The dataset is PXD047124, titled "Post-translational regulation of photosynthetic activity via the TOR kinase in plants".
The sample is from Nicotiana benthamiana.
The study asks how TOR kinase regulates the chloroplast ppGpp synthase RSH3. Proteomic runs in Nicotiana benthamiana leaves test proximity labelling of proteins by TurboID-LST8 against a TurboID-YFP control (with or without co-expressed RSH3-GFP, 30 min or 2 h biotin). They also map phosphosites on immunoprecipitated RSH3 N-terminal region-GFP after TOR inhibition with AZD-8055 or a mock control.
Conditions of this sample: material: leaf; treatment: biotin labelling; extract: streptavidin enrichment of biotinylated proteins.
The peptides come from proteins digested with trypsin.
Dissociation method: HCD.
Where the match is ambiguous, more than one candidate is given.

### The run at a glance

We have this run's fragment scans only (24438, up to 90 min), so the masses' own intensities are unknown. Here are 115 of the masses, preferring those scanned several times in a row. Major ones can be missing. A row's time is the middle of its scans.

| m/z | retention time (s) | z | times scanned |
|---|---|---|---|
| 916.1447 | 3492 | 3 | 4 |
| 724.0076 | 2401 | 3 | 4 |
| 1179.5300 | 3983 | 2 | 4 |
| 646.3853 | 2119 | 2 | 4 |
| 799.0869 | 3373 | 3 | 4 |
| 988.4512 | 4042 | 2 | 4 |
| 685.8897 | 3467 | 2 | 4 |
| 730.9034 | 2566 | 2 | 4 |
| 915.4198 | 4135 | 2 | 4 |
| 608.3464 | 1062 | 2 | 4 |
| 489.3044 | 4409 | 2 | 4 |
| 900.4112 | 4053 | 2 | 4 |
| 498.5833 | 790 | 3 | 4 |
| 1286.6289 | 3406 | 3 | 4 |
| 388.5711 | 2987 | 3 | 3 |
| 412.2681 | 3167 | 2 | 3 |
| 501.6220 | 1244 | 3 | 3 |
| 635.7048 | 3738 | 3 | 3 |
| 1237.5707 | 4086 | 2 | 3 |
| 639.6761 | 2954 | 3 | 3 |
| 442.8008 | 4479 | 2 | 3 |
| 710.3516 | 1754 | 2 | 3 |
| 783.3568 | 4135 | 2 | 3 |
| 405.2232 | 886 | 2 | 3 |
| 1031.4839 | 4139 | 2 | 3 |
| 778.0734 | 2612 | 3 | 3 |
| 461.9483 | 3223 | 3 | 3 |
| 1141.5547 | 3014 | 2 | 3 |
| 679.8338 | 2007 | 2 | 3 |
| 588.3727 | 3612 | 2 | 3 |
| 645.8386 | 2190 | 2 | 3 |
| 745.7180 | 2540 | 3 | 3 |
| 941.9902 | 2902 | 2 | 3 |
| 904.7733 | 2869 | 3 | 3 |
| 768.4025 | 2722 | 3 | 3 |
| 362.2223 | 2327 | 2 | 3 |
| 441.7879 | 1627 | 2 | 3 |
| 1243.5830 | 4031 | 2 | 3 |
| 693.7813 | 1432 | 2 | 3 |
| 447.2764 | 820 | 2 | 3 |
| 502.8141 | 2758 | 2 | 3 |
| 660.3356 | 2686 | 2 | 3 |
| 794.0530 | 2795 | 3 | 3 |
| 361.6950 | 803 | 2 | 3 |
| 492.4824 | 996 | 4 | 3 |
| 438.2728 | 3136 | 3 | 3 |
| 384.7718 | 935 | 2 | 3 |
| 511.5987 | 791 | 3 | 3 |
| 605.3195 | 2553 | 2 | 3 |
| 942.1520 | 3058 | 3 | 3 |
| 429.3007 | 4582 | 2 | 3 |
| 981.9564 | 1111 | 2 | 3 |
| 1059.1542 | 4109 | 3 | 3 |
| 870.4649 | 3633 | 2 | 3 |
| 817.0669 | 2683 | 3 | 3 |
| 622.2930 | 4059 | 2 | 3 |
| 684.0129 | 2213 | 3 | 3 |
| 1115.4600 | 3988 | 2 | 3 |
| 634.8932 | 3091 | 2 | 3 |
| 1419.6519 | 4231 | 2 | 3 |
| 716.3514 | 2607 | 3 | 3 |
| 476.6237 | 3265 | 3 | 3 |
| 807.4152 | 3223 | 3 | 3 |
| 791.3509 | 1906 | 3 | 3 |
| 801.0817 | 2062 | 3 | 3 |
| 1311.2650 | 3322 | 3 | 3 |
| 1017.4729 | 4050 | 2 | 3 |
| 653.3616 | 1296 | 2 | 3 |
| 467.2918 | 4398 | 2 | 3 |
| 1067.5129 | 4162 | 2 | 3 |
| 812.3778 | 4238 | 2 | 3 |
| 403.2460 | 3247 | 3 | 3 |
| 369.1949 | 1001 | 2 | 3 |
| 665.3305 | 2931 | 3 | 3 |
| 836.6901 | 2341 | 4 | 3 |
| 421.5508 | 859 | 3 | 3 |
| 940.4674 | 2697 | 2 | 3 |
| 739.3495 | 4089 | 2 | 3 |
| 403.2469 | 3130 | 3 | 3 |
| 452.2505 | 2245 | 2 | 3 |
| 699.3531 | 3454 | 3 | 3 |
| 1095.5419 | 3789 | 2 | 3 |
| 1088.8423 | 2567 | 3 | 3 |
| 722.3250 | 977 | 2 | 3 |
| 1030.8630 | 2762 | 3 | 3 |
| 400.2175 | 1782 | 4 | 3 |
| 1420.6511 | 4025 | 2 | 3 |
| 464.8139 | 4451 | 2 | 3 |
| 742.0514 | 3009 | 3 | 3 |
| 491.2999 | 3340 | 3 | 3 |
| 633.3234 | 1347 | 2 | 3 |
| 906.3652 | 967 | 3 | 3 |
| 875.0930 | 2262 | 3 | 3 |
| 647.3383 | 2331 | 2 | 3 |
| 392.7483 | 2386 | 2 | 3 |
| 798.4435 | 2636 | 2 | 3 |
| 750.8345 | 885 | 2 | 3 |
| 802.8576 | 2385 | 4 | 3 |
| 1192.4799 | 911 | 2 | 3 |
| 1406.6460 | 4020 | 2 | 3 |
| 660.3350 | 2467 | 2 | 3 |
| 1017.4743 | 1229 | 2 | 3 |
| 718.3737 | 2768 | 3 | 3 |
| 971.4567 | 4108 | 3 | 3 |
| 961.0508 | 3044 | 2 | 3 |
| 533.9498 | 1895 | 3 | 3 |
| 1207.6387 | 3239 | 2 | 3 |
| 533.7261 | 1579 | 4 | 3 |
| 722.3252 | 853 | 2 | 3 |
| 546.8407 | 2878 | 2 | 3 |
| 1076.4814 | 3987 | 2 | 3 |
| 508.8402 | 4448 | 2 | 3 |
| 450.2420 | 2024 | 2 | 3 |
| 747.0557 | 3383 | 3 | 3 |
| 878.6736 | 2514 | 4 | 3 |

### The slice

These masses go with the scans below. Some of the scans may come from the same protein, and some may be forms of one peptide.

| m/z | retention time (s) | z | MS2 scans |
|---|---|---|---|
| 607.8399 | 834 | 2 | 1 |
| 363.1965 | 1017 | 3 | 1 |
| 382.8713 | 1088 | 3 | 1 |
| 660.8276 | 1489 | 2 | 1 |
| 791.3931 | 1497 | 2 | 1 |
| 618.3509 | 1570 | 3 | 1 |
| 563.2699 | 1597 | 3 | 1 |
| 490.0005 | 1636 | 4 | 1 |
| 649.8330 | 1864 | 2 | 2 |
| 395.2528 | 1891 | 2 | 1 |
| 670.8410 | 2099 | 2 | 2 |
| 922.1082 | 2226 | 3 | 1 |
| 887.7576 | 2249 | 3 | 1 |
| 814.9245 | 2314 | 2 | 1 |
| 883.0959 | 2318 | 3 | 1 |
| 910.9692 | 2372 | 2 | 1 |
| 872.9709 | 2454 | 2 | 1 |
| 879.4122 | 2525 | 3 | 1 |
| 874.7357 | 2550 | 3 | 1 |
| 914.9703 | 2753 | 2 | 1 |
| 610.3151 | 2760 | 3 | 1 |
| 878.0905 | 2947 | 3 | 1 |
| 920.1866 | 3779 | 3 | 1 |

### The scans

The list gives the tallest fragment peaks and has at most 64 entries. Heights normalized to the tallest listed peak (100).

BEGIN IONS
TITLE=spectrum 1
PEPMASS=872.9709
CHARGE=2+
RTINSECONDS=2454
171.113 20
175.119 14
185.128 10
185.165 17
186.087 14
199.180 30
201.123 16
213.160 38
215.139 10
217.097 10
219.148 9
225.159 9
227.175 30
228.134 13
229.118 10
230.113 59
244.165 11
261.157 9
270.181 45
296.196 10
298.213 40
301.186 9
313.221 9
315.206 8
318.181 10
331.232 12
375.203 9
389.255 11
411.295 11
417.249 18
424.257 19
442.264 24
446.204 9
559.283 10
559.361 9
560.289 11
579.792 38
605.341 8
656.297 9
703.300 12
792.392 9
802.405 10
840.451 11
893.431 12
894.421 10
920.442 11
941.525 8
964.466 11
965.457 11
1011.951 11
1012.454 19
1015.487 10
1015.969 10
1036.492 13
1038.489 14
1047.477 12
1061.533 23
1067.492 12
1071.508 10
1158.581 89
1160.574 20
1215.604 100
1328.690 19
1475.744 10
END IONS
Matched peaks: 792.392 -> y8, 893.431 -> y9 +T, 964.466 -> y10 +A, 1061.533 -> y11 +P, 1158.581 -> y12 +P, 579.792 -> y12(2+), 1215.604 -> y13 +G, 1328.690 -> y14 +L, 1475.744 -> y15 +F, 171.113 -> b2 +GI, 270.181 -> b3 +V, 417.249 -> b4 +F, 389.255 -> a4, 318.181 -> internal FLG
Best match: GIVFLGPPATSMAALGDK - firm

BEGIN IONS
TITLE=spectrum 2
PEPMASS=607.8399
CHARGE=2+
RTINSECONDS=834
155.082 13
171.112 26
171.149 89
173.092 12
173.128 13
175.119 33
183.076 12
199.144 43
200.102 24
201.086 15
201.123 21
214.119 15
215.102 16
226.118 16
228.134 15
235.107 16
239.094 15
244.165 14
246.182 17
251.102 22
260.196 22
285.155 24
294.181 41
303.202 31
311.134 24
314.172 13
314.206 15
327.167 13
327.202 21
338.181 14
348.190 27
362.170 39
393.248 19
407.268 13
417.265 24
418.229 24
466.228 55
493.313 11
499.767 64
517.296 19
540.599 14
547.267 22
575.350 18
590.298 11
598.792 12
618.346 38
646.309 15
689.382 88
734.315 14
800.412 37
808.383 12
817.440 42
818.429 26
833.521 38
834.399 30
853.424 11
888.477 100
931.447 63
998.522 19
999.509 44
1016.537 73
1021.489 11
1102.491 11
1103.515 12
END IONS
Matched peaks: 246.182 -> y2 +VK, 303.202 -> y3 +G, 418.229 -> y4 +D, 517.296 -> y5 +V, 618.346 -> y6 +T, 689.382 -> y7 +A, 817.440 -> y8 +Q, 888.477 -> y9 +A, 1016.537 -> y10 +Q, 199.144 -> b2 +VV, 327.202 -> b3 +Q, 800.412 -> y8-NH3, 998.522 -> y10-H2O, 999.509 -> y10-NH3, 499.767 -> y10-H2O(2+), 171.149 -> a2, 155.082 -> internal AT-H2O, 173.092 -> internal AT, 173.128 -> internal TV-CO, 200.102 -> internal QA, 201.123 -> internal TV, 215.102 -> internal VD, 228.134 -> internal VQ
Best match: VVQAQATVDGVK - firm

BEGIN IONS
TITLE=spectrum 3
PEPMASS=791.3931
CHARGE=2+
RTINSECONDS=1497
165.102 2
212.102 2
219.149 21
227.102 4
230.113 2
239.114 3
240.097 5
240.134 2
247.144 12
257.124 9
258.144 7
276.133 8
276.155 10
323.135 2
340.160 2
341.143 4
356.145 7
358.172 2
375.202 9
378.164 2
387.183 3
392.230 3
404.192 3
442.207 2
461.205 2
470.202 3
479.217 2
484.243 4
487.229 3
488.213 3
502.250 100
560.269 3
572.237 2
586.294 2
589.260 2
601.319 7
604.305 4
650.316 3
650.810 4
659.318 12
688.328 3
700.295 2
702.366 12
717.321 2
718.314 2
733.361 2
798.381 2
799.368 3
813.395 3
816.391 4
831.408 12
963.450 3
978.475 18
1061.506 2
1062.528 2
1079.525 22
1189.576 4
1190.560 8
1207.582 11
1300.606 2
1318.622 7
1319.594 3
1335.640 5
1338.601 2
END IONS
Matched peaks: 276.155 -> y2 +EK, 502.250 -> y4 +PE, 601.319 -> y5 +V, 702.366 -> y6 +T, 831.408 -> y7 +E, 978.475 -> y8 +F, 1079.525 -> y9 +T, 1207.582 -> y10 +Q, 1335.640 -> y11 +Q, 247.144 -> b2 +VF, 375.202 -> b3 +Q, 604.305 -> b5 +QT, 258.144 -> y2-H2O, 387.183 -> y3-H2O, 484.243 -> y4-H2O, 813.395 -> y7-H2O, 1061.506 -> y9-H2O, 1189.576 -> y10-H2O, 1190.560 -> y10-NH3, 1318.622 -> y11-NH3, 659.318 -> y11-H2O(2+), 358.172 -> b3-NH3, 586.294 -> b5-H2O, 733.361 -> b6-H2O, 963.450 -> b8-H2O, 1062.528 -> b9-H2O, 219.149 -> a2, 212.102 -> internal QT-H2O, 227.102 -> internal PE, 230.113 -> internal QT, 257.124 -> internal QQ, 276.133 -> internal FQ, 356.145 -> internal PEE, 378.164 -> internal TFE, 404.192 -> internal FQQ
Best match: VFQQTFETVPEEK - firm

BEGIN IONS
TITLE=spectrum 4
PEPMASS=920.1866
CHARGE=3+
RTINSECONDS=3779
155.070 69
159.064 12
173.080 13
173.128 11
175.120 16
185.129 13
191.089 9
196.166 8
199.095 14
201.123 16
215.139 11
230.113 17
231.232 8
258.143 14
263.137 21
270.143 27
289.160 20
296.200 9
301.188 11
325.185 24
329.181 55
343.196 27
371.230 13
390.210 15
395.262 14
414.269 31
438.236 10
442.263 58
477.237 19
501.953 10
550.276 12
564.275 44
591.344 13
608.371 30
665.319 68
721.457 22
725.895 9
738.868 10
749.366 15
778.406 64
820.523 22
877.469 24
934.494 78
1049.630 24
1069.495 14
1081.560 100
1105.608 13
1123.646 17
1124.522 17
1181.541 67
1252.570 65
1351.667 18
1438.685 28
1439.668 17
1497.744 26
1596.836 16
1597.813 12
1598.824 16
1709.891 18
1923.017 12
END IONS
Matched peaks: 175.120 -> y1 +R, 289.160 -> y3 +GG, 390.210 -> y4 +T, 477.237 -> y5 +S, 564.275 -> y6 +S, 665.319 -> y7 +T, 778.406 -> y8 +L, 877.469 -> y9 +V, 934.494 -> y10 +G, 1081.560 -> y11 +F, 1497.744 -> y15, 1596.836 -> y16 +V, 1709.891 -> y17 +I, 1923.017 -> y19 +NV, 185.129 -> b2 +IA, 343.196 -> b4 +SA, 442.263 -> b5 +V, 1049.630 -> b11, 325.185 -> b4-H2O, 414.269 -> a5, 215.139 -> internal LT, 230.113 -> internal ASA, 258.143 -> internal SAV, 329.181 -> internal ASAV, 371.230 -> internal GVLT, 395.262 -> internal PIIA, 608.371 -> internal PIIANV
Best match: IASAVPIIANVIVTDSIFGVLTSSTGGR - firm
Apparently also in the isolation window: SISISVAGGGGGFGAAGGFGGR (2+), giving 201.123 -> b2, 749.366 -> y9, 1124.522 -> y14, 1181.541 -> y15, 1252.570 -> y16, 1438.685 -> y18

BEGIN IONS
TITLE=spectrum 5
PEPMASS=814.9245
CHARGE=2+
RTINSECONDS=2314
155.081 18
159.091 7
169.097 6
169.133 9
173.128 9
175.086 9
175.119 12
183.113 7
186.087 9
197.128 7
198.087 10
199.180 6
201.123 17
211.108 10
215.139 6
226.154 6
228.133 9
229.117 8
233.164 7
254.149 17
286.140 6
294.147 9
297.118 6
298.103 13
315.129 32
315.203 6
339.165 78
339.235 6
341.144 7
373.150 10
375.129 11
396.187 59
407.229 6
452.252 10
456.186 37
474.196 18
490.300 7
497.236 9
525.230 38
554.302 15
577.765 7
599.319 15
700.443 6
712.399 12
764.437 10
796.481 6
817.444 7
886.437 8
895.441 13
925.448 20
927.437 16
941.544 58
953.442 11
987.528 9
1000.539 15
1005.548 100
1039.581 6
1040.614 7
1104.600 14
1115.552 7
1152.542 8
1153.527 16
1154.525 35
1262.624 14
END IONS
Matched peaks: 294.147 -> y2 +M[Oxidation]K, 407.229 -> y3 +I, 554.302 -> y4 +F, 764.437 -> y6 +PI, 1005.548 -> y9 +PGS, 1104.600 -> y10 +V, 211.108 -> b2 +[Gln->pyro-Glu]-QV, 339.165 -> b3 +Q, 396.187 -> b4 +G, 525.230 -> b5 +E, 490.300 -> y4-CH4SO, 700.443 -> y6-CH4SO, 941.544 -> y9-CH4SO, 987.528 -> y9-H2O, 1040.614 -> y10-CH4SO, 183.113 -> a2, 497.236 -> a5, 254.149 -> internal VPG, 286.140 -> internal GEV, 297.118 -> internal QGE-H2O, 315.129 -> internal QGE, 452.252 -> internal PGSPI, 599.319 -> internal PGSPIF
Best match: [Gln->pyro-Glu]-QVQGEVPGSPIFIM[Oxidation]K - firm

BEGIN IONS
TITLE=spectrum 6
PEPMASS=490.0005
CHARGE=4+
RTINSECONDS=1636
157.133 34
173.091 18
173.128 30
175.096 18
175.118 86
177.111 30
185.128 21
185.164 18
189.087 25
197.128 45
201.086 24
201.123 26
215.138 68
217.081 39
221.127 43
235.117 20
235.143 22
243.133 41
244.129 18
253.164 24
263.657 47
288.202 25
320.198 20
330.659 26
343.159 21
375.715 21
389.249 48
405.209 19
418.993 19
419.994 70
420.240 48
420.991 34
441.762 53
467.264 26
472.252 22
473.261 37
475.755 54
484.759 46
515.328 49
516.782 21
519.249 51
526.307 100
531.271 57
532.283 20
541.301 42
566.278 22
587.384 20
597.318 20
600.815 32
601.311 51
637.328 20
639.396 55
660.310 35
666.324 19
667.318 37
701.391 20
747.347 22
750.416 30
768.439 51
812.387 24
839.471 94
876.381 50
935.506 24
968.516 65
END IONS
Matched peaks: 175.118 -> y1 +R, 288.202 -> y2 +L, 389.249 -> y3 +T, 526.307 -> y4 +H, 263.657 -> y4(2+), 639.396 -> y5 +I, 320.198 -> y5(2+), 768.439 -> y6 +E, 839.471 -> y7 +A, 420.240 -> y7(2+), 968.516 -> y8 +E, 484.759 -> y8(2+), 541.301 -> y9(2+) +I, 531.271 -> b4, 660.310 -> b5 +E, 330.659 -> b5(2+), 747.347 -> b6 +S, 876.381 -> b7 +E, 750.416 -> y6-H2O, 375.715 -> y6-H2O(2+), 475.755 -> y8-H2O(2+), 253.164 -> b2-NH3, 812.387 -> b7-CH4SO, 173.091 -> internal EA-CO, 189.087 -> internal ES-CO, 197.128 -> internal TL-H2O, 201.086 -> internal EA, 215.138 -> internal TL, 217.081 -> internal ES, 243.133 -> internal EI
Best match: LRM[Oxidation]NESEIEAEIHTLR - firm

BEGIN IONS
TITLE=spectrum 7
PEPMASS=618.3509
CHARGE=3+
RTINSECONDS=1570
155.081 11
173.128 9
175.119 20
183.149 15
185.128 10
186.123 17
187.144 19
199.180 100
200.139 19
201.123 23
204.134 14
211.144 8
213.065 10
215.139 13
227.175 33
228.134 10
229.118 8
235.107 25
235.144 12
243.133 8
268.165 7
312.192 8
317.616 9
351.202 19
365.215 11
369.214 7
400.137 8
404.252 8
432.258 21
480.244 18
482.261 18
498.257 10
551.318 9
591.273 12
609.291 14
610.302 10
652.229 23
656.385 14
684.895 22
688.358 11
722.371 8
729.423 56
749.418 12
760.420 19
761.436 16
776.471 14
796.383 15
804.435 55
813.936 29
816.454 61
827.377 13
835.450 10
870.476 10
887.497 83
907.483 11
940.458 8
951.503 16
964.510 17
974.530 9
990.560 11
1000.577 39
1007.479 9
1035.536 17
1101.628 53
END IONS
Matched peaks: 729.423 -> y6, 365.215 -> y6(2+), 816.454 -> y7 +S, 887.497 -> y8 +A, 1000.577 -> y9 +I, 1101.628 -> y10 +T, 551.318 -> y10(2+), 656.385 -> y12(2+) +PI, 684.895 -> y13(2+) +G, 749.418 -> y14(2+) +E, 813.936 -> y15(2+) +E, 870.476 -> y16(2+) +I, 227.175 -> b2 +II, 199.180 -> a2, 155.081 -> internal GP, 185.128 -> internal IA, 215.139 -> internal IT, 369.214 -> internal GPIT
Best match: IIEEGPITIASPET[Formyl]VKK - fair

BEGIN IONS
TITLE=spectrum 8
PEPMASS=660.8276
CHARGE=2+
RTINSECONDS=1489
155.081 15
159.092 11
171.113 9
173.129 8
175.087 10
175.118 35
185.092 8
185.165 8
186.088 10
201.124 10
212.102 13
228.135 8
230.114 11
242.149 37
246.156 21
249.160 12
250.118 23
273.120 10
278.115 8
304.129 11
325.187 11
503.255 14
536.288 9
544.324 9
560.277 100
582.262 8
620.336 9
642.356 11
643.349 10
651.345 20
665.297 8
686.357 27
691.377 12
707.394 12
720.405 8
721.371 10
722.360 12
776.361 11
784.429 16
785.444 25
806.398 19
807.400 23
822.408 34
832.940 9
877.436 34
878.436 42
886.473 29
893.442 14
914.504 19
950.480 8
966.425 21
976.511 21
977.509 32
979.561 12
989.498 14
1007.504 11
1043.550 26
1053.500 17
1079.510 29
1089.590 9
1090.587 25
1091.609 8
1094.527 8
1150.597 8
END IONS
Matched peaks: 175.118 -> y1 +R, 544.324 -> y4 +QQL, 914.504 -> y7 +EQL, 1043.550 -> y8 +E, 278.115 -> b2 +NY, 250.118 -> a2
Best match: NYEEQLQQLR - good

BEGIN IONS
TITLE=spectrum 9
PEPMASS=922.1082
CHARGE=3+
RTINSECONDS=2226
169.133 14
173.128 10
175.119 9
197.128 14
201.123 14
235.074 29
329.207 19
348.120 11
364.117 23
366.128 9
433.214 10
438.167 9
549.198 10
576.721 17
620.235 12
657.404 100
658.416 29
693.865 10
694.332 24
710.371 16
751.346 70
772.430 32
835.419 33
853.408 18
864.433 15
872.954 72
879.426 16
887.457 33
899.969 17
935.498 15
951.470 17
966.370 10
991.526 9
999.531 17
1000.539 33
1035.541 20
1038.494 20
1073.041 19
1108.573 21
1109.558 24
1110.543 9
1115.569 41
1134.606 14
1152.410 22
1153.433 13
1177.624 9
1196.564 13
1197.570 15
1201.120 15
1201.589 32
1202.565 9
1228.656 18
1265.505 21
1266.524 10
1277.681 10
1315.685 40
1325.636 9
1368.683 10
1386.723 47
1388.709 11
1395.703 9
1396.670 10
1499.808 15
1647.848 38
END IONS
Matched peaks: 657.404 -> y6, 329.207 -> y6(2+), 772.430 -> y7 +D, 887.457 -> y8 +D, 1000.539 -> y9 +L, 1115.569 -> y10 +D, 1228.656 -> y11 +L, 1315.685 -> y12 +S, 1386.723 -> y13 +A, 693.865 -> y13(2+), 1499.808 -> y14 +I, 899.969 -> y17(2+) +GEL, 935.498 -> y18(2+) +A, 999.531 -> y19(2+) +Q, 1073.041 -> y20(2+) +M[Oxidation], 1108.573 -> y21(2+) +A, 1201.120 -> y23(2+) +GQ, 235.074 -> b2 +M[Oxidation]S, 364.117 -> b3 +E, 549.198 -> b5 +GQ, 620.235 -> b6 +A, 966.370 -> b9 +M[Oxidation]QA, 1265.505 -> b12 +GEL, 173.128 -> internal SL-CO, 201.123 -> internal SL
Best match: M[Oxidation]SEGQAM[Oxidation]QAGELIASLDLDDPSAVRK - firm

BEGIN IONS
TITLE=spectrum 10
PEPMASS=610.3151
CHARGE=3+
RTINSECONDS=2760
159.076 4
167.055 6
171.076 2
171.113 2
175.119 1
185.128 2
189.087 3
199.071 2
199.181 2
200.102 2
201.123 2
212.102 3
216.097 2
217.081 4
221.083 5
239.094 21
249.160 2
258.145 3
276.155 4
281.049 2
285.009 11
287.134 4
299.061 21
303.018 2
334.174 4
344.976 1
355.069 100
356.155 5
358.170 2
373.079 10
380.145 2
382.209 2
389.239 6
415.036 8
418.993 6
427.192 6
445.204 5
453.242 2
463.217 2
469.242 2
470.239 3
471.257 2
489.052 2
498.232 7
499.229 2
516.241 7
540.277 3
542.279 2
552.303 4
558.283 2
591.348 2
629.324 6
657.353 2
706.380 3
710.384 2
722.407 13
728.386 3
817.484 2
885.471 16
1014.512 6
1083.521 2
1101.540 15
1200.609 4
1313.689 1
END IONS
Matched peaks: 276.155 -> y2 +EK, 389.239 -> y3 +L, 552.303 -> y4 +Y, 722.407 -> y6 +IG, 885.471 -> y7 +Y, 1014.512 -> y8 +E, 1101.540 -> y9 +S, 1200.609 -> y10 +V, 1313.689 -> y11 +L, 657.353 -> y11(2+), 159.076 -> b2 +AS, 445.204 -> b6, 516.241 -> b7 +A, 629.324 -> b8 +L, 728.386 -> b9 +V, 258.145 -> y2-H2O, 212.102 -> b3-H2O, 356.155 -> b5-H2O, 427.192 -> b6-H2O, 498.232 -> b7-H2O, 710.384 -> b9-H2O, 200.102 -> internal GAA, 216.097 -> internal ASG, 287.134 -> internal ASGA, 334.174 -> internal YIG, 380.145 -> internal SEY, 463.217 -> internal EYIG
Best match: ASASGAALVSEYIGYLEK - firm

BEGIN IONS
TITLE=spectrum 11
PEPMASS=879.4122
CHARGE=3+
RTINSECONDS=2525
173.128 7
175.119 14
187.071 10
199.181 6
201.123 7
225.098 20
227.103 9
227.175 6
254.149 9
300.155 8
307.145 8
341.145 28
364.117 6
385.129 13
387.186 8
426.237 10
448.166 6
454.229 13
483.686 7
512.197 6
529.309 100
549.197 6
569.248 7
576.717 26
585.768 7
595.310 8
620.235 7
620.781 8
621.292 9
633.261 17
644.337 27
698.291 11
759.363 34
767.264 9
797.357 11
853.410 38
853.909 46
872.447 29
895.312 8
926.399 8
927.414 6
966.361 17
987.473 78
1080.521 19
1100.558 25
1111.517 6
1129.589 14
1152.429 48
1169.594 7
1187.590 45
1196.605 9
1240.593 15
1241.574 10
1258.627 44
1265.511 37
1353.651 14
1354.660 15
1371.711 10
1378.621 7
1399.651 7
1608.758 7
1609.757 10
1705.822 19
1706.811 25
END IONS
Compared with scan 9, this peptide measures about 128.09 Da lighter. Shared peaks include scan 9's b3, b5, b6, b9 and b12. Moved by the same mass: that scan's y6 to 529.309 (y5 here), y7 to 644.337 (y6 here), y8 to 759.363 (y7 here), y9 to 872.447 (y8 here), y10 to 987.473 (y9 here).
Matched peaks: 175.119 -> y1 +R, 529.309 -> y5, 644.337 -> y6 +D, 759.363 -> y7 +D, 872.447 -> y8 +L, 987.473 -> y9 +D, 1100.558 -> y10 +L, 1187.590 -> y11 +S, 1258.627 -> y12 +A, 1371.711 -> y13 +I, 364.117 -> b3 +M[Oxidation]SE, 549.197 -> b5 +GQ, 620.235 -> b6 +A, 767.264 -> b7 +M[Oxidation], 966.361 -> b9 +QA, 1152.429 -> b11 +GE, 1265.511 -> b12 +L, 173.128 -> internal SL-CO, 187.071 -> internal EG, 199.181 -> internal LI-CO, 201.123 -> internal SL, 227.175 -> internal LI, 300.155 -> internal GEL, 387.186 -> internal ASLD
Best match: M[Oxidation]SEGQAM[Oxidation]QAGELIASLDLDDPSAVR - firm
Apparently also in the isolation window: SHC[Carbamidomethyl]IAEVEKDAIPENLPPLTADFAEDKDVC[Carbamidomethyl]K (4+), giving 225.098 -> b2, 307.145 -> y2, 385.129 -> b3, 569.248 -> b5, 698.291 -> b6, 797.357 -> b7, 926.399 -> b8, 1353.651 -> b12, 1608.758 -> y14

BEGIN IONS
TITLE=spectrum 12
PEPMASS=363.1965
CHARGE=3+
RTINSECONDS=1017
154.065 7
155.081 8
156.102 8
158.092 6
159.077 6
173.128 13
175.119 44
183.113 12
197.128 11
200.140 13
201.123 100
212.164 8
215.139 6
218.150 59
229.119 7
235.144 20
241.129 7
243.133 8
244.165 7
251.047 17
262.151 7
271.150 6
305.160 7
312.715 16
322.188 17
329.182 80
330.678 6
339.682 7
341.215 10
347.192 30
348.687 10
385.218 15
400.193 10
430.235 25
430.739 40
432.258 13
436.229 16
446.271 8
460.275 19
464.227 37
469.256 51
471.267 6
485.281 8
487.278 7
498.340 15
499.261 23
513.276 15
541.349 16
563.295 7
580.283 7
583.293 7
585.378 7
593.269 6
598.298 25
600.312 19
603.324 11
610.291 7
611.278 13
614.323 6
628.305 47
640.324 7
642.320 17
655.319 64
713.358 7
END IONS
Matched peaks: 218.150 -> y2 +AK, 347.192 -> y3 +E, 460.275 -> y4 +L, 430.235 -> y7(2+) +RNE, 229.119 -> b2 +DL, 385.218 -> b3 +R, 499.261 -> b4 +N, 628.305 -> b5 +E, 200.140 -> y2-H2O, 329.182 -> y3-H2O, 241.129 -> b4-H2O(2+), 610.291 -> b5-H2O, 611.278 -> b5-NH3, 201.123 -> a2, 471.267 -> a4, 600.312 -> a5, 400.193 -> internal RNE, 513.276 -> internal LRNE
Best match: DLRNELEAK - firm

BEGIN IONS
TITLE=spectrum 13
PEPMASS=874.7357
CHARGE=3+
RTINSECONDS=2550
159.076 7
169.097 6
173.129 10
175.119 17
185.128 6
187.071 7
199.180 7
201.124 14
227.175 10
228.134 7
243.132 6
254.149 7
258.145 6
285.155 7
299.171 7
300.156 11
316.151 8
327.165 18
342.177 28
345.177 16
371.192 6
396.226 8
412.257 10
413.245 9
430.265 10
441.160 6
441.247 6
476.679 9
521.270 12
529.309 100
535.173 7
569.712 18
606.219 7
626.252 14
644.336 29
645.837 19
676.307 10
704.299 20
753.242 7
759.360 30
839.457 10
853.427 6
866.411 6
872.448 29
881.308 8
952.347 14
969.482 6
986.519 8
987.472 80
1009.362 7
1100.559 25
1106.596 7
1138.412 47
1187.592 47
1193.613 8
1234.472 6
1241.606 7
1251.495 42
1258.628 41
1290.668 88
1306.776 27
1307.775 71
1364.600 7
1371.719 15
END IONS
Matched peaks: 175.119 -> y1 +R, 529.309 -> y5, 644.336 -> y6 +D, 759.360 -> y7 +D, 872.448 -> y8 +L, 987.472 -> y9 +D, 1100.559 -> y10 +L, 1187.592 -> y11 +S, 1258.628 -> y12 +A, 1371.719 -> y13 +I, 606.219 -> b6, 881.308 -> b8 +M[Oxidation]Q, 952.347 -> b9 +A, 1009.362 -> b10 +G, 1138.412 -> b11 +E, 1251.495 -> b12 +L, 1241.606 -> y12-NH3, 1234.472 -> b12-NH3, 159.076 -> internal AS, 173.129 -> internal SL-CO, 185.128 -> internal IA, 187.071 -> internal GE, 199.180 -> internal LI-CO, 201.124 -> internal SL, 227.175 -> internal LI, 243.132 -> internal EL, 258.145 -> internal SAV, 300.156 -> internal GEL, 316.151 -> internal SLD, 371.192 -> internal AGEL
Best match: M[Oxidation]SDGQAM[Oxidation]QAGELIASLDLDDPSAVR - firm

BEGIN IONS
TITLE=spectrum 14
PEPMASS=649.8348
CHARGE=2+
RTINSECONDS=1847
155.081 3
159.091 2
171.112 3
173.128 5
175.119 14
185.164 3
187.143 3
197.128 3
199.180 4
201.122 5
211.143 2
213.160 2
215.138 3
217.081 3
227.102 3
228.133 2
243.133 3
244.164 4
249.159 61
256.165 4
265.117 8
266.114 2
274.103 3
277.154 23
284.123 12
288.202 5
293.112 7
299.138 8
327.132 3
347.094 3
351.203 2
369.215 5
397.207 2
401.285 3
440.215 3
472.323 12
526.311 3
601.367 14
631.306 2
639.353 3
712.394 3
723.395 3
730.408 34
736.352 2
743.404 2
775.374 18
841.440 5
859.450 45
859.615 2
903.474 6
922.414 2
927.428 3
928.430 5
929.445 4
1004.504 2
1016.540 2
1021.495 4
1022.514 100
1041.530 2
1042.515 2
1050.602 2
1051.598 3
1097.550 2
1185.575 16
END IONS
Matched peaks: 175.119 -> y1 +R, 288.202 -> y2 +L, 401.285 -> y3 +L, 472.323 -> y4 +A, 601.367 -> y5 +E, 730.408 -> y6 +E, 859.450 -> y7 +E, 1022.514 -> y8 +Y, 1185.575 -> y9 +Y, 277.154 -> b2 +LY, 440.215 -> b3 +Y, 712.394 -> y6-H2O, 841.440 -> y7-H2O, 1004.504 -> y8-H2O, 249.159 -> a2, 265.117 -> internal YE-CO, 293.112 -> internal YE, 299.138 -> internal YY-CO, 327.132 -> internal YY
Best match: LYYEEEALLR - firm

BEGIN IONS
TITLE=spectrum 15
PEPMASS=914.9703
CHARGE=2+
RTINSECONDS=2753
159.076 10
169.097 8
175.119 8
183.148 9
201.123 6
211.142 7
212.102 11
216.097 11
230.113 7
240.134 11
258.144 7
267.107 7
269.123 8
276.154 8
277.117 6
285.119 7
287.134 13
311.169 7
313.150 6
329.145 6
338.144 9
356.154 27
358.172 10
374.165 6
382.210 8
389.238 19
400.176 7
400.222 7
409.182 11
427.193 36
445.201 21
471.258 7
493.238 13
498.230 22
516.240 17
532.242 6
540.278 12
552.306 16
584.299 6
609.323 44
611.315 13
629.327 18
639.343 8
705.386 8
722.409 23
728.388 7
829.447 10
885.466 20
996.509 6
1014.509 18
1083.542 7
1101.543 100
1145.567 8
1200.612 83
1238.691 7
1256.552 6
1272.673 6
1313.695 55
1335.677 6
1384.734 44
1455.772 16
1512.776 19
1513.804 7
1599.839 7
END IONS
Same neutral mass as scan 10, at another charge and at about the same time. Shared peaks include scan 10's y3, y4, y6, y7, y8, y9, y10 and y11.
Matched peaks: 276.154 -> y2 +EK, 389.238 -> y3 +L, 552.306 -> y4 +Y, 609.323 -> y5 +G, 722.409 -> y6 +I, 885.466 -> y7 +Y, 1014.509 -> y8 +E, 1101.543 -> y9 +S, 1200.612 -> y10 +V, 1313.695 -> y11 +L, 1384.734 -> y12 +A, 1455.772 -> y13 +A, 1512.776 -> y14 +G, 1599.839 -> y15 +S, 159.076 -> b2 +AS, 230.113 -> b3 +A, 374.165 -> b5 +SG, 445.201 -> b6 +A, 516.240 -> b7 +A, 629.327 -> b8 +L, 728.388 -> b9 +V, 258.144 -> y2-H2O, 705.386 -> y6-NH3, 996.509 -> y8-H2O, 1083.542 -> y9-H2O, 212.102 -> b3-H2O, 356.154 -> b5-H2O, 427.193 -> b6-H2O, 498.230 -> b7-H2O, 611.315 -> b8-H2O, 216.097 -> internal ASG, 287.134 -> internal ASGA
Best match: ASASGAALVSEYIGYLEK - firm

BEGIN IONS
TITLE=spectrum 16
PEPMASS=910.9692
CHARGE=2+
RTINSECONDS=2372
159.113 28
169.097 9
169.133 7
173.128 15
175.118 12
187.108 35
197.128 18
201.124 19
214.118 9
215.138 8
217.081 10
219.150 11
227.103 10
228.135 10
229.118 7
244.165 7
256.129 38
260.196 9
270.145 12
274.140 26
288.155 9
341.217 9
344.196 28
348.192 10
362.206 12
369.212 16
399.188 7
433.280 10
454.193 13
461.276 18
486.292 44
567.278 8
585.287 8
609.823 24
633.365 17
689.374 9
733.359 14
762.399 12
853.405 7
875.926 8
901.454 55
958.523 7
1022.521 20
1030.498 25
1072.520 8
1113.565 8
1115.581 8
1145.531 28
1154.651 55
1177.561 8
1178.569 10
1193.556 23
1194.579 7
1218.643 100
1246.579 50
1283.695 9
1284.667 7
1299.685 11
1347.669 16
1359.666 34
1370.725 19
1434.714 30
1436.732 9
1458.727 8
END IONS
Matched peaks: 260.196 -> y2 +LK, 486.292 -> y4 +PE, 633.365 -> y5 +F, 762.399 -> y6 +E, 1022.521 -> y8 +IM[Oxidation], 1218.643 -> y10 +PV, 609.823 -> y10(2+), 1434.714 -> y12 +SE, 187.108 -> b2 +SV, 274.140 -> b3 +S, 958.523 -> y8-CH4SO, 1154.651 -> y10-CH4SO, 1370.725 -> y12-CH4SO, 169.097 -> b2-H2O, 256.129 -> b3-H2O, 369.212 -> b4-H2O, 585.287 -> b6-H2O, 159.113 -> a2, 270.145 -> internal SLS-H2O, 288.155 -> internal SLS, 733.359 -> internal PVIM[Oxidation]EF
Best match: SVSLSEPVIM[Oxidation]EFPELK - firm

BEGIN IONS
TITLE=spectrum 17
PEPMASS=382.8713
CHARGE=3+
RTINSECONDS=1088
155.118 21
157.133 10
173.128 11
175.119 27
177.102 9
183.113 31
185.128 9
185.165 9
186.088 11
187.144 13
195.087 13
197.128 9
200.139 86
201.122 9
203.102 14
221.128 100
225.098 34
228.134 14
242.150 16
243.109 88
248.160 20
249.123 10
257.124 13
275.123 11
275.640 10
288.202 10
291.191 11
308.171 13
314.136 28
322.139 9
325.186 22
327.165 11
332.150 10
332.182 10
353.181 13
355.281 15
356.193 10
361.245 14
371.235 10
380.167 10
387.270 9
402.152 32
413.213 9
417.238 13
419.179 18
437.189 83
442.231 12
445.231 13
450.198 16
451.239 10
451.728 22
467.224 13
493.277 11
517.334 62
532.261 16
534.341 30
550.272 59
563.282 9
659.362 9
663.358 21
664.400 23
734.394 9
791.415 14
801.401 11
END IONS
Matched peaks: 243.109 -> y2 +HS, 380.167 -> y3 +H, 437.189 -> y4 +G, 550.272 -> y5 +L, 275.640 -> y5(2+), 663.358 -> y6 +L, 332.182 -> y6(2+), 734.394 -> y7 +A, 791.415 -> y8 +G, 228.134 -> b2 +NL, 356.193 -> b3 +Q, 413.213 -> b4 +G, 225.098 -> y2-H2O, 419.179 -> y4-H2O, 532.261 -> y5-H2O, 451.239 -> y9-H2O(2+), 451.728 -> y9-NH3(2+), 467.224 -> b5-NH3, 200.139 -> a2, 157.133 -> internal AL-CO, 185.128 -> internal AL, 186.088 -> internal QG, 195.087 -> internal GH, 242.150 -> internal LQ, 257.124 -> internal QGA, 275.123 -> internal HH, 308.171 -> internal LGH, 445.231 -> internal LGHH
Best match: NLQGALLGHHS - firm

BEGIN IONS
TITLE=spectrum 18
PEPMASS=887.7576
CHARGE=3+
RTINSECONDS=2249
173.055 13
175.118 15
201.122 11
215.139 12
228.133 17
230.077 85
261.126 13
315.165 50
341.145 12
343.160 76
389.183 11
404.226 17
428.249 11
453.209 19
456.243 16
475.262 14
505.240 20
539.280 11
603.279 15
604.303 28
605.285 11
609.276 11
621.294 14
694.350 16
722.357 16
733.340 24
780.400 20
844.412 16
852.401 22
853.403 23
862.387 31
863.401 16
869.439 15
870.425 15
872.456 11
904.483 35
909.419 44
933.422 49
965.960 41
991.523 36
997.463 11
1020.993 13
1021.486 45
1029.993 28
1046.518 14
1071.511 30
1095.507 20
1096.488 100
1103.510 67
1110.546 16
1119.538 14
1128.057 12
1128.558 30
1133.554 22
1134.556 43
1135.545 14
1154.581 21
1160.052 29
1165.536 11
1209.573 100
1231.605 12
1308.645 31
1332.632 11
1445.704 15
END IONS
Matched peaks: 175.118 -> y1 +R, 404.226 -> y4 +AGT, 475.262 -> y5 +A, 604.303 -> y6 +E, 733.340 -> y7 +E, 862.387 -> y8 +E, 933.422 -> y9 +A, 1096.488 -> y10 +Y, 1209.573 -> y11 +I, 605.285 -> y11(2+), 1308.645 -> y12 +V, 1445.704 -> y13 +H, 852.401 -> y16(2+) +GNS, 909.419 -> y17(2+) +N, 965.960 -> y18(2+) +L, 1029.993 -> y19(2+) +Q, 1103.510 -> y20(2+) +M[Oxidation], 1160.052 -> y21(2+) +L, 173.055 -> b2 +DG, 230.077 -> b3 +G, 343.160 -> b4 +L, 456.243 -> b5 +L, 603.279 -> b6 +M[Oxidation], 1020.993 -> y19-H2O(2+), 1021.486 -> y19-NH3(2+), 1071.511 -> y20-CH4SO(2+), 1128.057 -> y21-CH4SO(2+), 539.280 -> b6-CH4SO, 315.165 -> a4, 428.249 -> a5, 228.133 -> internal LN, 261.126 -> internal LM[Oxidation], 389.183 -> internal LM[Oxidation]Q, 1128.558 -> y21-CH4SO(2+) M+1
Best match: DGGLLM[Oxidation]QLNGNSHVIYAEEEAAGTR - firm

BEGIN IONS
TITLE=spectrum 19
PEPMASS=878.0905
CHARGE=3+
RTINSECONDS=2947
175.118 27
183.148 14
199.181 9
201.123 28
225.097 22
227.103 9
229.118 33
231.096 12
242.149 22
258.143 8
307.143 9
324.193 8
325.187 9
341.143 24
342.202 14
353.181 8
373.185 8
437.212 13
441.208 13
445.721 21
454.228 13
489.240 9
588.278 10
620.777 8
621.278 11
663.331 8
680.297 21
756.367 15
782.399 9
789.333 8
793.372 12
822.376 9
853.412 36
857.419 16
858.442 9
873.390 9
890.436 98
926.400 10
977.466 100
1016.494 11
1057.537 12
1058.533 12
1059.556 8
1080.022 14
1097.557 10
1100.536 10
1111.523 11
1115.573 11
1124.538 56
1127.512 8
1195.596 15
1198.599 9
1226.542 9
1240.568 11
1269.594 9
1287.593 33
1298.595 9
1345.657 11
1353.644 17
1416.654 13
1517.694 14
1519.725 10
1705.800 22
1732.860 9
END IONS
Matched peaks: 175.118 -> y1 +R, 437.212 -> y3 +FD, 680.297 -> y5 +NE, 793.372 -> y6 +I, 890.436 -> y7 +P, 445.721 -> y7(2+), 977.466 -> y8 +S, 489.240 -> y8(2+), 1124.538 -> y9 +F, 1287.593 -> y10 +Y, 1416.654 -> y11 +E, 1517.694 -> y12 +T, 229.118 -> b2 +EV, 342.202 -> b3 +L, 782.399 -> b7, 1016.494 -> b9 +FS, 1115.573 -> b10 +V, 1345.657 -> b12 +TE, 1269.594 -> y10-H2O, 324.193 -> b3-H2O, 1097.557 -> b10-H2O, 1198.599 -> b11-H2O, 201.123 -> a2, 231.096 -> internal TE, 325.187 -> internal PIN, 441.208 -> internal PTNQ, 454.228 -> internal PINE, 588.278 -> internal PTNQF
Best match: EVLPTNQFSVTEYFSPINEFDR - firm

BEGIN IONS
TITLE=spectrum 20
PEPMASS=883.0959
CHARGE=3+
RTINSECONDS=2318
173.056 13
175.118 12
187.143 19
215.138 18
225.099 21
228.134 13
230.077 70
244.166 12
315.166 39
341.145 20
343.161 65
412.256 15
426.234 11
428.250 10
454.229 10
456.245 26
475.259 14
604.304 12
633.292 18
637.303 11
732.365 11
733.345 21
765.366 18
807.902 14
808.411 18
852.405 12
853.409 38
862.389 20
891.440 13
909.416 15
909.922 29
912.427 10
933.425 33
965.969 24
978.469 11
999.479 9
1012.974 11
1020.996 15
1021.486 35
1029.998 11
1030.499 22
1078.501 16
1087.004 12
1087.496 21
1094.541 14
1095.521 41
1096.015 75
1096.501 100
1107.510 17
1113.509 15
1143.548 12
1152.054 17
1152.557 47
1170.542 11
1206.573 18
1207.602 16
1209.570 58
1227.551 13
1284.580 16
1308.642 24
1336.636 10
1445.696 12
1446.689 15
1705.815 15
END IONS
Matched peaks: 175.118 -> y1 +R, 475.259 -> y5, 604.304 -> y6 +E, 733.345 -> y7 +E, 862.389 -> y8 +E, 933.425 -> y9 +A, 1096.501 -> y10 +Y, 1209.570 -> y11 +I, 1308.642 -> y12 +V, 1445.696 -> y13 +H, 852.405 -> y16(2+) +GNS, 909.416 -> y17(2+) +N, 965.969 -> y18(2+) +L, 1029.998 -> y19(2+) +Q, 1095.521 -> y20(2+) +M, 1152.054 -> y21(2+) +L, 173.056 -> b2 +DG, 230.077 -> b3 +G, 343.161 -> b4 +L, 456.245 -> b5 +L, 999.479 -> b10, 1021.486 -> b19(2+), 1020.996 -> y19-H2O(2+), 1087.004 -> y20-NH3(2+), 1143.548 -> y21-NH3(2+), 1012.974 -> b19-NH3(2+), 1227.551 -> b24-NH3(2+), 315.166 -> a4, 428.250 -> a5, 225.099 -> internal SH, 228.134 -> internal LN, 909.922 -> y17(2+) M+1, 1030.499 -> y19(2+) M+1, 1096.015 -> y20(2+) M+1, 1152.557 -> y21(2+) M+1, 1446.689 -> y13 M+1
Best match: DGGLLMQLNGNSHVIYAEEEAAGTR isolated at M+2 - firm

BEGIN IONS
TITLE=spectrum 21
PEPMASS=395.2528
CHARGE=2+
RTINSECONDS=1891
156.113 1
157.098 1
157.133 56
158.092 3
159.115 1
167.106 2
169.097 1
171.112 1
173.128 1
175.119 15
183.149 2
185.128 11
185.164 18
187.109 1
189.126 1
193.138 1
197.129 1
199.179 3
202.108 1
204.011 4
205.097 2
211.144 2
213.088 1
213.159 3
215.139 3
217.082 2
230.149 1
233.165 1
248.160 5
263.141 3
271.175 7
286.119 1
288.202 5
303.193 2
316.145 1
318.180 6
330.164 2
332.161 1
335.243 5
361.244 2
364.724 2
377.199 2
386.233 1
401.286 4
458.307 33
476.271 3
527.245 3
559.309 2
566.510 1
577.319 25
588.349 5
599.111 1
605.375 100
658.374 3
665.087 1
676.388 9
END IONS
Matched peaks: 175.119 -> y1 +R, 288.202 -> y2 +L, 401.286 -> y3 +I, 458.307 -> y4 +G, 605.375 -> y5 +F, 303.193 -> y5(2+), 185.128 -> b2 +AI, 158.092 -> y1-NH3, 271.175 -> y2-NH3, 588.349 -> y5-NH3, 157.133 -> a2, 171.112 -> internal GI, 205.097 -> internal FG, 318.180 -> internal IFG
Best match: AIFGILR - good

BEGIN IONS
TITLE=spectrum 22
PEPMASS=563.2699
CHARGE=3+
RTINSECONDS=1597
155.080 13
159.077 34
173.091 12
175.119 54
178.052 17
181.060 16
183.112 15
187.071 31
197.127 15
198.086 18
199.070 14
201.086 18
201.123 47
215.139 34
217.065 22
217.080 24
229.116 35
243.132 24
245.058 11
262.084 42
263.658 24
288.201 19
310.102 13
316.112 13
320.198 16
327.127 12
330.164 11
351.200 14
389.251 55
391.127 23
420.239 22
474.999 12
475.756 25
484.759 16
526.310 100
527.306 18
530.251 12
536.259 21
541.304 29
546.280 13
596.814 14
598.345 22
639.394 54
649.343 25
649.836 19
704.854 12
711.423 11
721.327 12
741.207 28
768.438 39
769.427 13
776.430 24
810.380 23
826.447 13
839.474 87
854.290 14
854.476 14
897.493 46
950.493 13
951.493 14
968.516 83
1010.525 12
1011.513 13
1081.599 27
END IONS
Relative to scan 6, the neutral mass is about 269.19 Da lighter. Shared peaks include that scan's y5, y5(2+), y6, y7, y7(2+), y8, y8(2+) and y9(2+). Shifted by that mass: scan 6's b4 to 262.084 (b2 here), b5 to 391.127 (b3 here).
Matched peaks: 175.119 -> y1 +R, 288.201 -> y2 +L, 389.251 -> y3 +T, 526.310 -> y4 +H, 263.658 -> y4(2+), 639.394 -> y5 +I, 320.198 -> y5(2+), 768.438 -> y6 +E, 839.474 -> y7 +A, 420.239 -> y7(2+), 968.516 -> y8 +E, 484.759 -> y8(2+), 1081.599 -> y9 +I, 541.304 -> y9(2+), 649.343 -> y11(2+) +SE, 262.084 -> b2 +M[Oxidation]N, 391.127 -> b3 +E, 950.493 -> y8-H2O, 951.493 -> y8-NH3, 475.756 -> y8-H2O(2+), 596.814 -> y10-H2O(2+), 704.854 -> y12-H2O(2+), 198.086 -> b2-CH4SO, 245.058 -> b2-NH3, 327.127 -> b3-CH4SO, 173.091 -> internal EA-CO, 197.127 -> internal TL-H2O, 199.070 -> internal ES-H2O, 201.086 -> internal EA, 215.139 -> internal TL, 217.080 -> internal ES, 243.132 -> internal EI, 330.164 -> internal SEI
Best match: M[Oxidation]NESEIEAEIHTLR - firm

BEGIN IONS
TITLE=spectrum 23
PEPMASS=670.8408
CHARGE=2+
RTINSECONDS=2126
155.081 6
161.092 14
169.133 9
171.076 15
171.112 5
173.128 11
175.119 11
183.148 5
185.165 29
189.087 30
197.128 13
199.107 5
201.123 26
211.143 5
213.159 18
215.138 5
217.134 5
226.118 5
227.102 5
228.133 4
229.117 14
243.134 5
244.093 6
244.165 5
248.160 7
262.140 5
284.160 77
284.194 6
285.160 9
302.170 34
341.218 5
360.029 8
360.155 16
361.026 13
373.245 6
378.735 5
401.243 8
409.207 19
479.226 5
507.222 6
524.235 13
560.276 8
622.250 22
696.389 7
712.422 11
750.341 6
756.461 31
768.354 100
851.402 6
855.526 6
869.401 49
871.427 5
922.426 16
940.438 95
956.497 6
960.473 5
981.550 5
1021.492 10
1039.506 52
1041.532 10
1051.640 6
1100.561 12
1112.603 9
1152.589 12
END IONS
Matched peaks: 262.140 -> y2 +DK, 409.207 -> y3 +F, 524.235 -> y4 +D, 768.354 -> y6 +PF, 869.401 -> y7 +T, 940.438 -> y8 +A, 1039.506 -> y9 +V, 1152.589 -> y10 +I, 189.087 -> b2 +TS, 302.170 -> b3 +I, 750.341 -> y6-H2O, 922.426 -> y8-H2O, 1021.492 -> y9-H2O, 171.076 -> b2-H2O, 284.160 -> b3-H2O, 161.092 -> a2, 171.112 -> internal VA, 173.128 -> internal SI-CO, 185.165 -> internal IV-CO, 199.107 -> internal TP, 201.123 -> internal SI, 213.159 -> internal IV, 284.194 -> internal IVA, 360.155 -> internal PFD, 507.222 -> internal PFDF, 622.250 -> internal PFDFD
Best match: TSIVATPFDFDK - firm

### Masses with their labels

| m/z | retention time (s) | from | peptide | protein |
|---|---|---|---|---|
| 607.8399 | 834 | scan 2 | VVQAQATVDGVK | Uncharacterized protein LOC104227426 (A0A1U7WH43) |
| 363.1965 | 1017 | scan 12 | DLRNELEAK | Acetyl-CoA carboxylase 1 (A0AC58SC23) |
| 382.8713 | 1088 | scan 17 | NLQGALLGHHS | GEM-like protein 1 (A0A1U7XD53) |
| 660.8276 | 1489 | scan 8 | NYEEQLQQLR | a variant or close relative of Acetyl-CoA carboxylase 1 (A0AC58SC23) |
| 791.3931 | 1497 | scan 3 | VFQQTFETVPEEK | GEM-like protein 1 (A0A1U7XD53) |
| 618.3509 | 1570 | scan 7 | IIEEGPITIASPET[Formyl]VKK (uncertain) | Acetyl-CoA carboxylase 1 (A0AC58SC23), if the peptide is right |
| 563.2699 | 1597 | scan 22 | M[Oxidation]NESEIEAEIHTLR | a variant or close relative of Acetyl-CoA carboxylase 1 (A0AC58SC23) |
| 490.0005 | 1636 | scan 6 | LRM[Oxidation]NESEIEAEIHTLR | a variant or close relative of Acetyl-CoA carboxylase 1 (A0AC58SC23) |
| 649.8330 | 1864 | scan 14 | LYYEEEALLR | a variant or close relative of Acetyl-CoA carboxylase 1 (A0AC58SC23) |
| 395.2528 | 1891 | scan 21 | AIFGILR | Uncharacterized protein LOC104227426 (A0A1U7WH43) |
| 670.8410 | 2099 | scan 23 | TSIVATPFDFDK | Acetyl-CoA carboxylase 1 (A0AC58SC23) |
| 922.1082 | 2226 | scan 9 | M[Oxidation]SEGQAM[Oxidation]QAGELIASLDLDDPSAVRK | a variant or close relative of Acetyl-CoA carboxylase 1 (A0AC58SC23) |
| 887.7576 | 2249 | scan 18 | DGGLLM[Oxidation]QLNGNSHVIYAEEEAAGTR | Acetyl-CoA carboxylase 1 (A0AC58SC23) |
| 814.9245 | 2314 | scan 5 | [Gln->pyro-Glu]-QVQGEVPGSPIFIM[Oxidation]K | Acetyl-CoA carboxylase 1 (A0AC58SC23) |
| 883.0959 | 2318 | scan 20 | DGGLLMQLNGNSHVIYAEEEAAGTR isolated at M+2 | Acetyl-CoA carboxylase 1 (A0AC58SC23) |
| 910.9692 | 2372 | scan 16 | SVSLSEPVIM[Oxidation]EFPELK | Uncharacterized protein LOC104227426 (A0A1U7WH43) |
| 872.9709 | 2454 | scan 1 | GIVFLGPPATSMAALGDK | Acetyl-CoA carboxylase 1 (A0AC58SC23) |
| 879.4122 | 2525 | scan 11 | M[Oxidation]SEGQAM[Oxidation]QAGELIASLDLDDPSAVR | a variant or close relative of Acetyl-CoA carboxylase 1 (A0AC58SC23) |
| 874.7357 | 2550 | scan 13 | M[Oxidation]SDGQAM[Oxidation]QAGELIASLDLDDPSAVR | Acetyl-CoA carboxylase 1 (A0AC58SC23) |
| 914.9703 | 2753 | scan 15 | ASASGAALVSEYIGYLEK | a variant or close relative of Acetyl-CoA carboxylase 1 (A0AC58SC23) |
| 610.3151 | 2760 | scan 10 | ASASGAALVSEYIGYLEK | a variant or close relative of Acetyl-CoA carboxylase 1 (A0AC58SC23) |
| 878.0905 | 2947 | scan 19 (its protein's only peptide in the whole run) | EVLPTNQFSVTEYFSPINEFDR | Endoplasmic reticulum-Golgi intermediate compartment protein 3-like (A0A1U7XJA5) (rests on one peptide) |
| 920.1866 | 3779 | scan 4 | IASAVPIIANVIVTDSIFGVLTSSTGGR | Uncharacterized protein LOC104227426 (A0A1U7WH43) |

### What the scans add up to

- Scans 1, 5, 6, 8, 9, 10, 11, 12, 13, 14, 15, 18, 20, 22 and 23: 13 peptides of Acetyl-CoA carboxylase 1 (LOC107784654, A0AC58SC23, Nicotiana tabacum) or of its close relatives. Scan 7 may belong here too.
- Scans 2, 4, 16 and 21: 4 peptides of Uncharacterized protein LOC104227426 (LOC104227426, A0A1U7WH43, Nicotiana sylvestris). These scans cover residues 155-182, 301-316, 355-361 and 474-485 of its 691 residues.
- Scans 3 and 17: 2 peptides of GEM-like protein 1 (LOC104233223, A0A1U7XD53, Nicotiana sylvestris). These scans cover residues 173-185 and 283-293 of its 293 residues.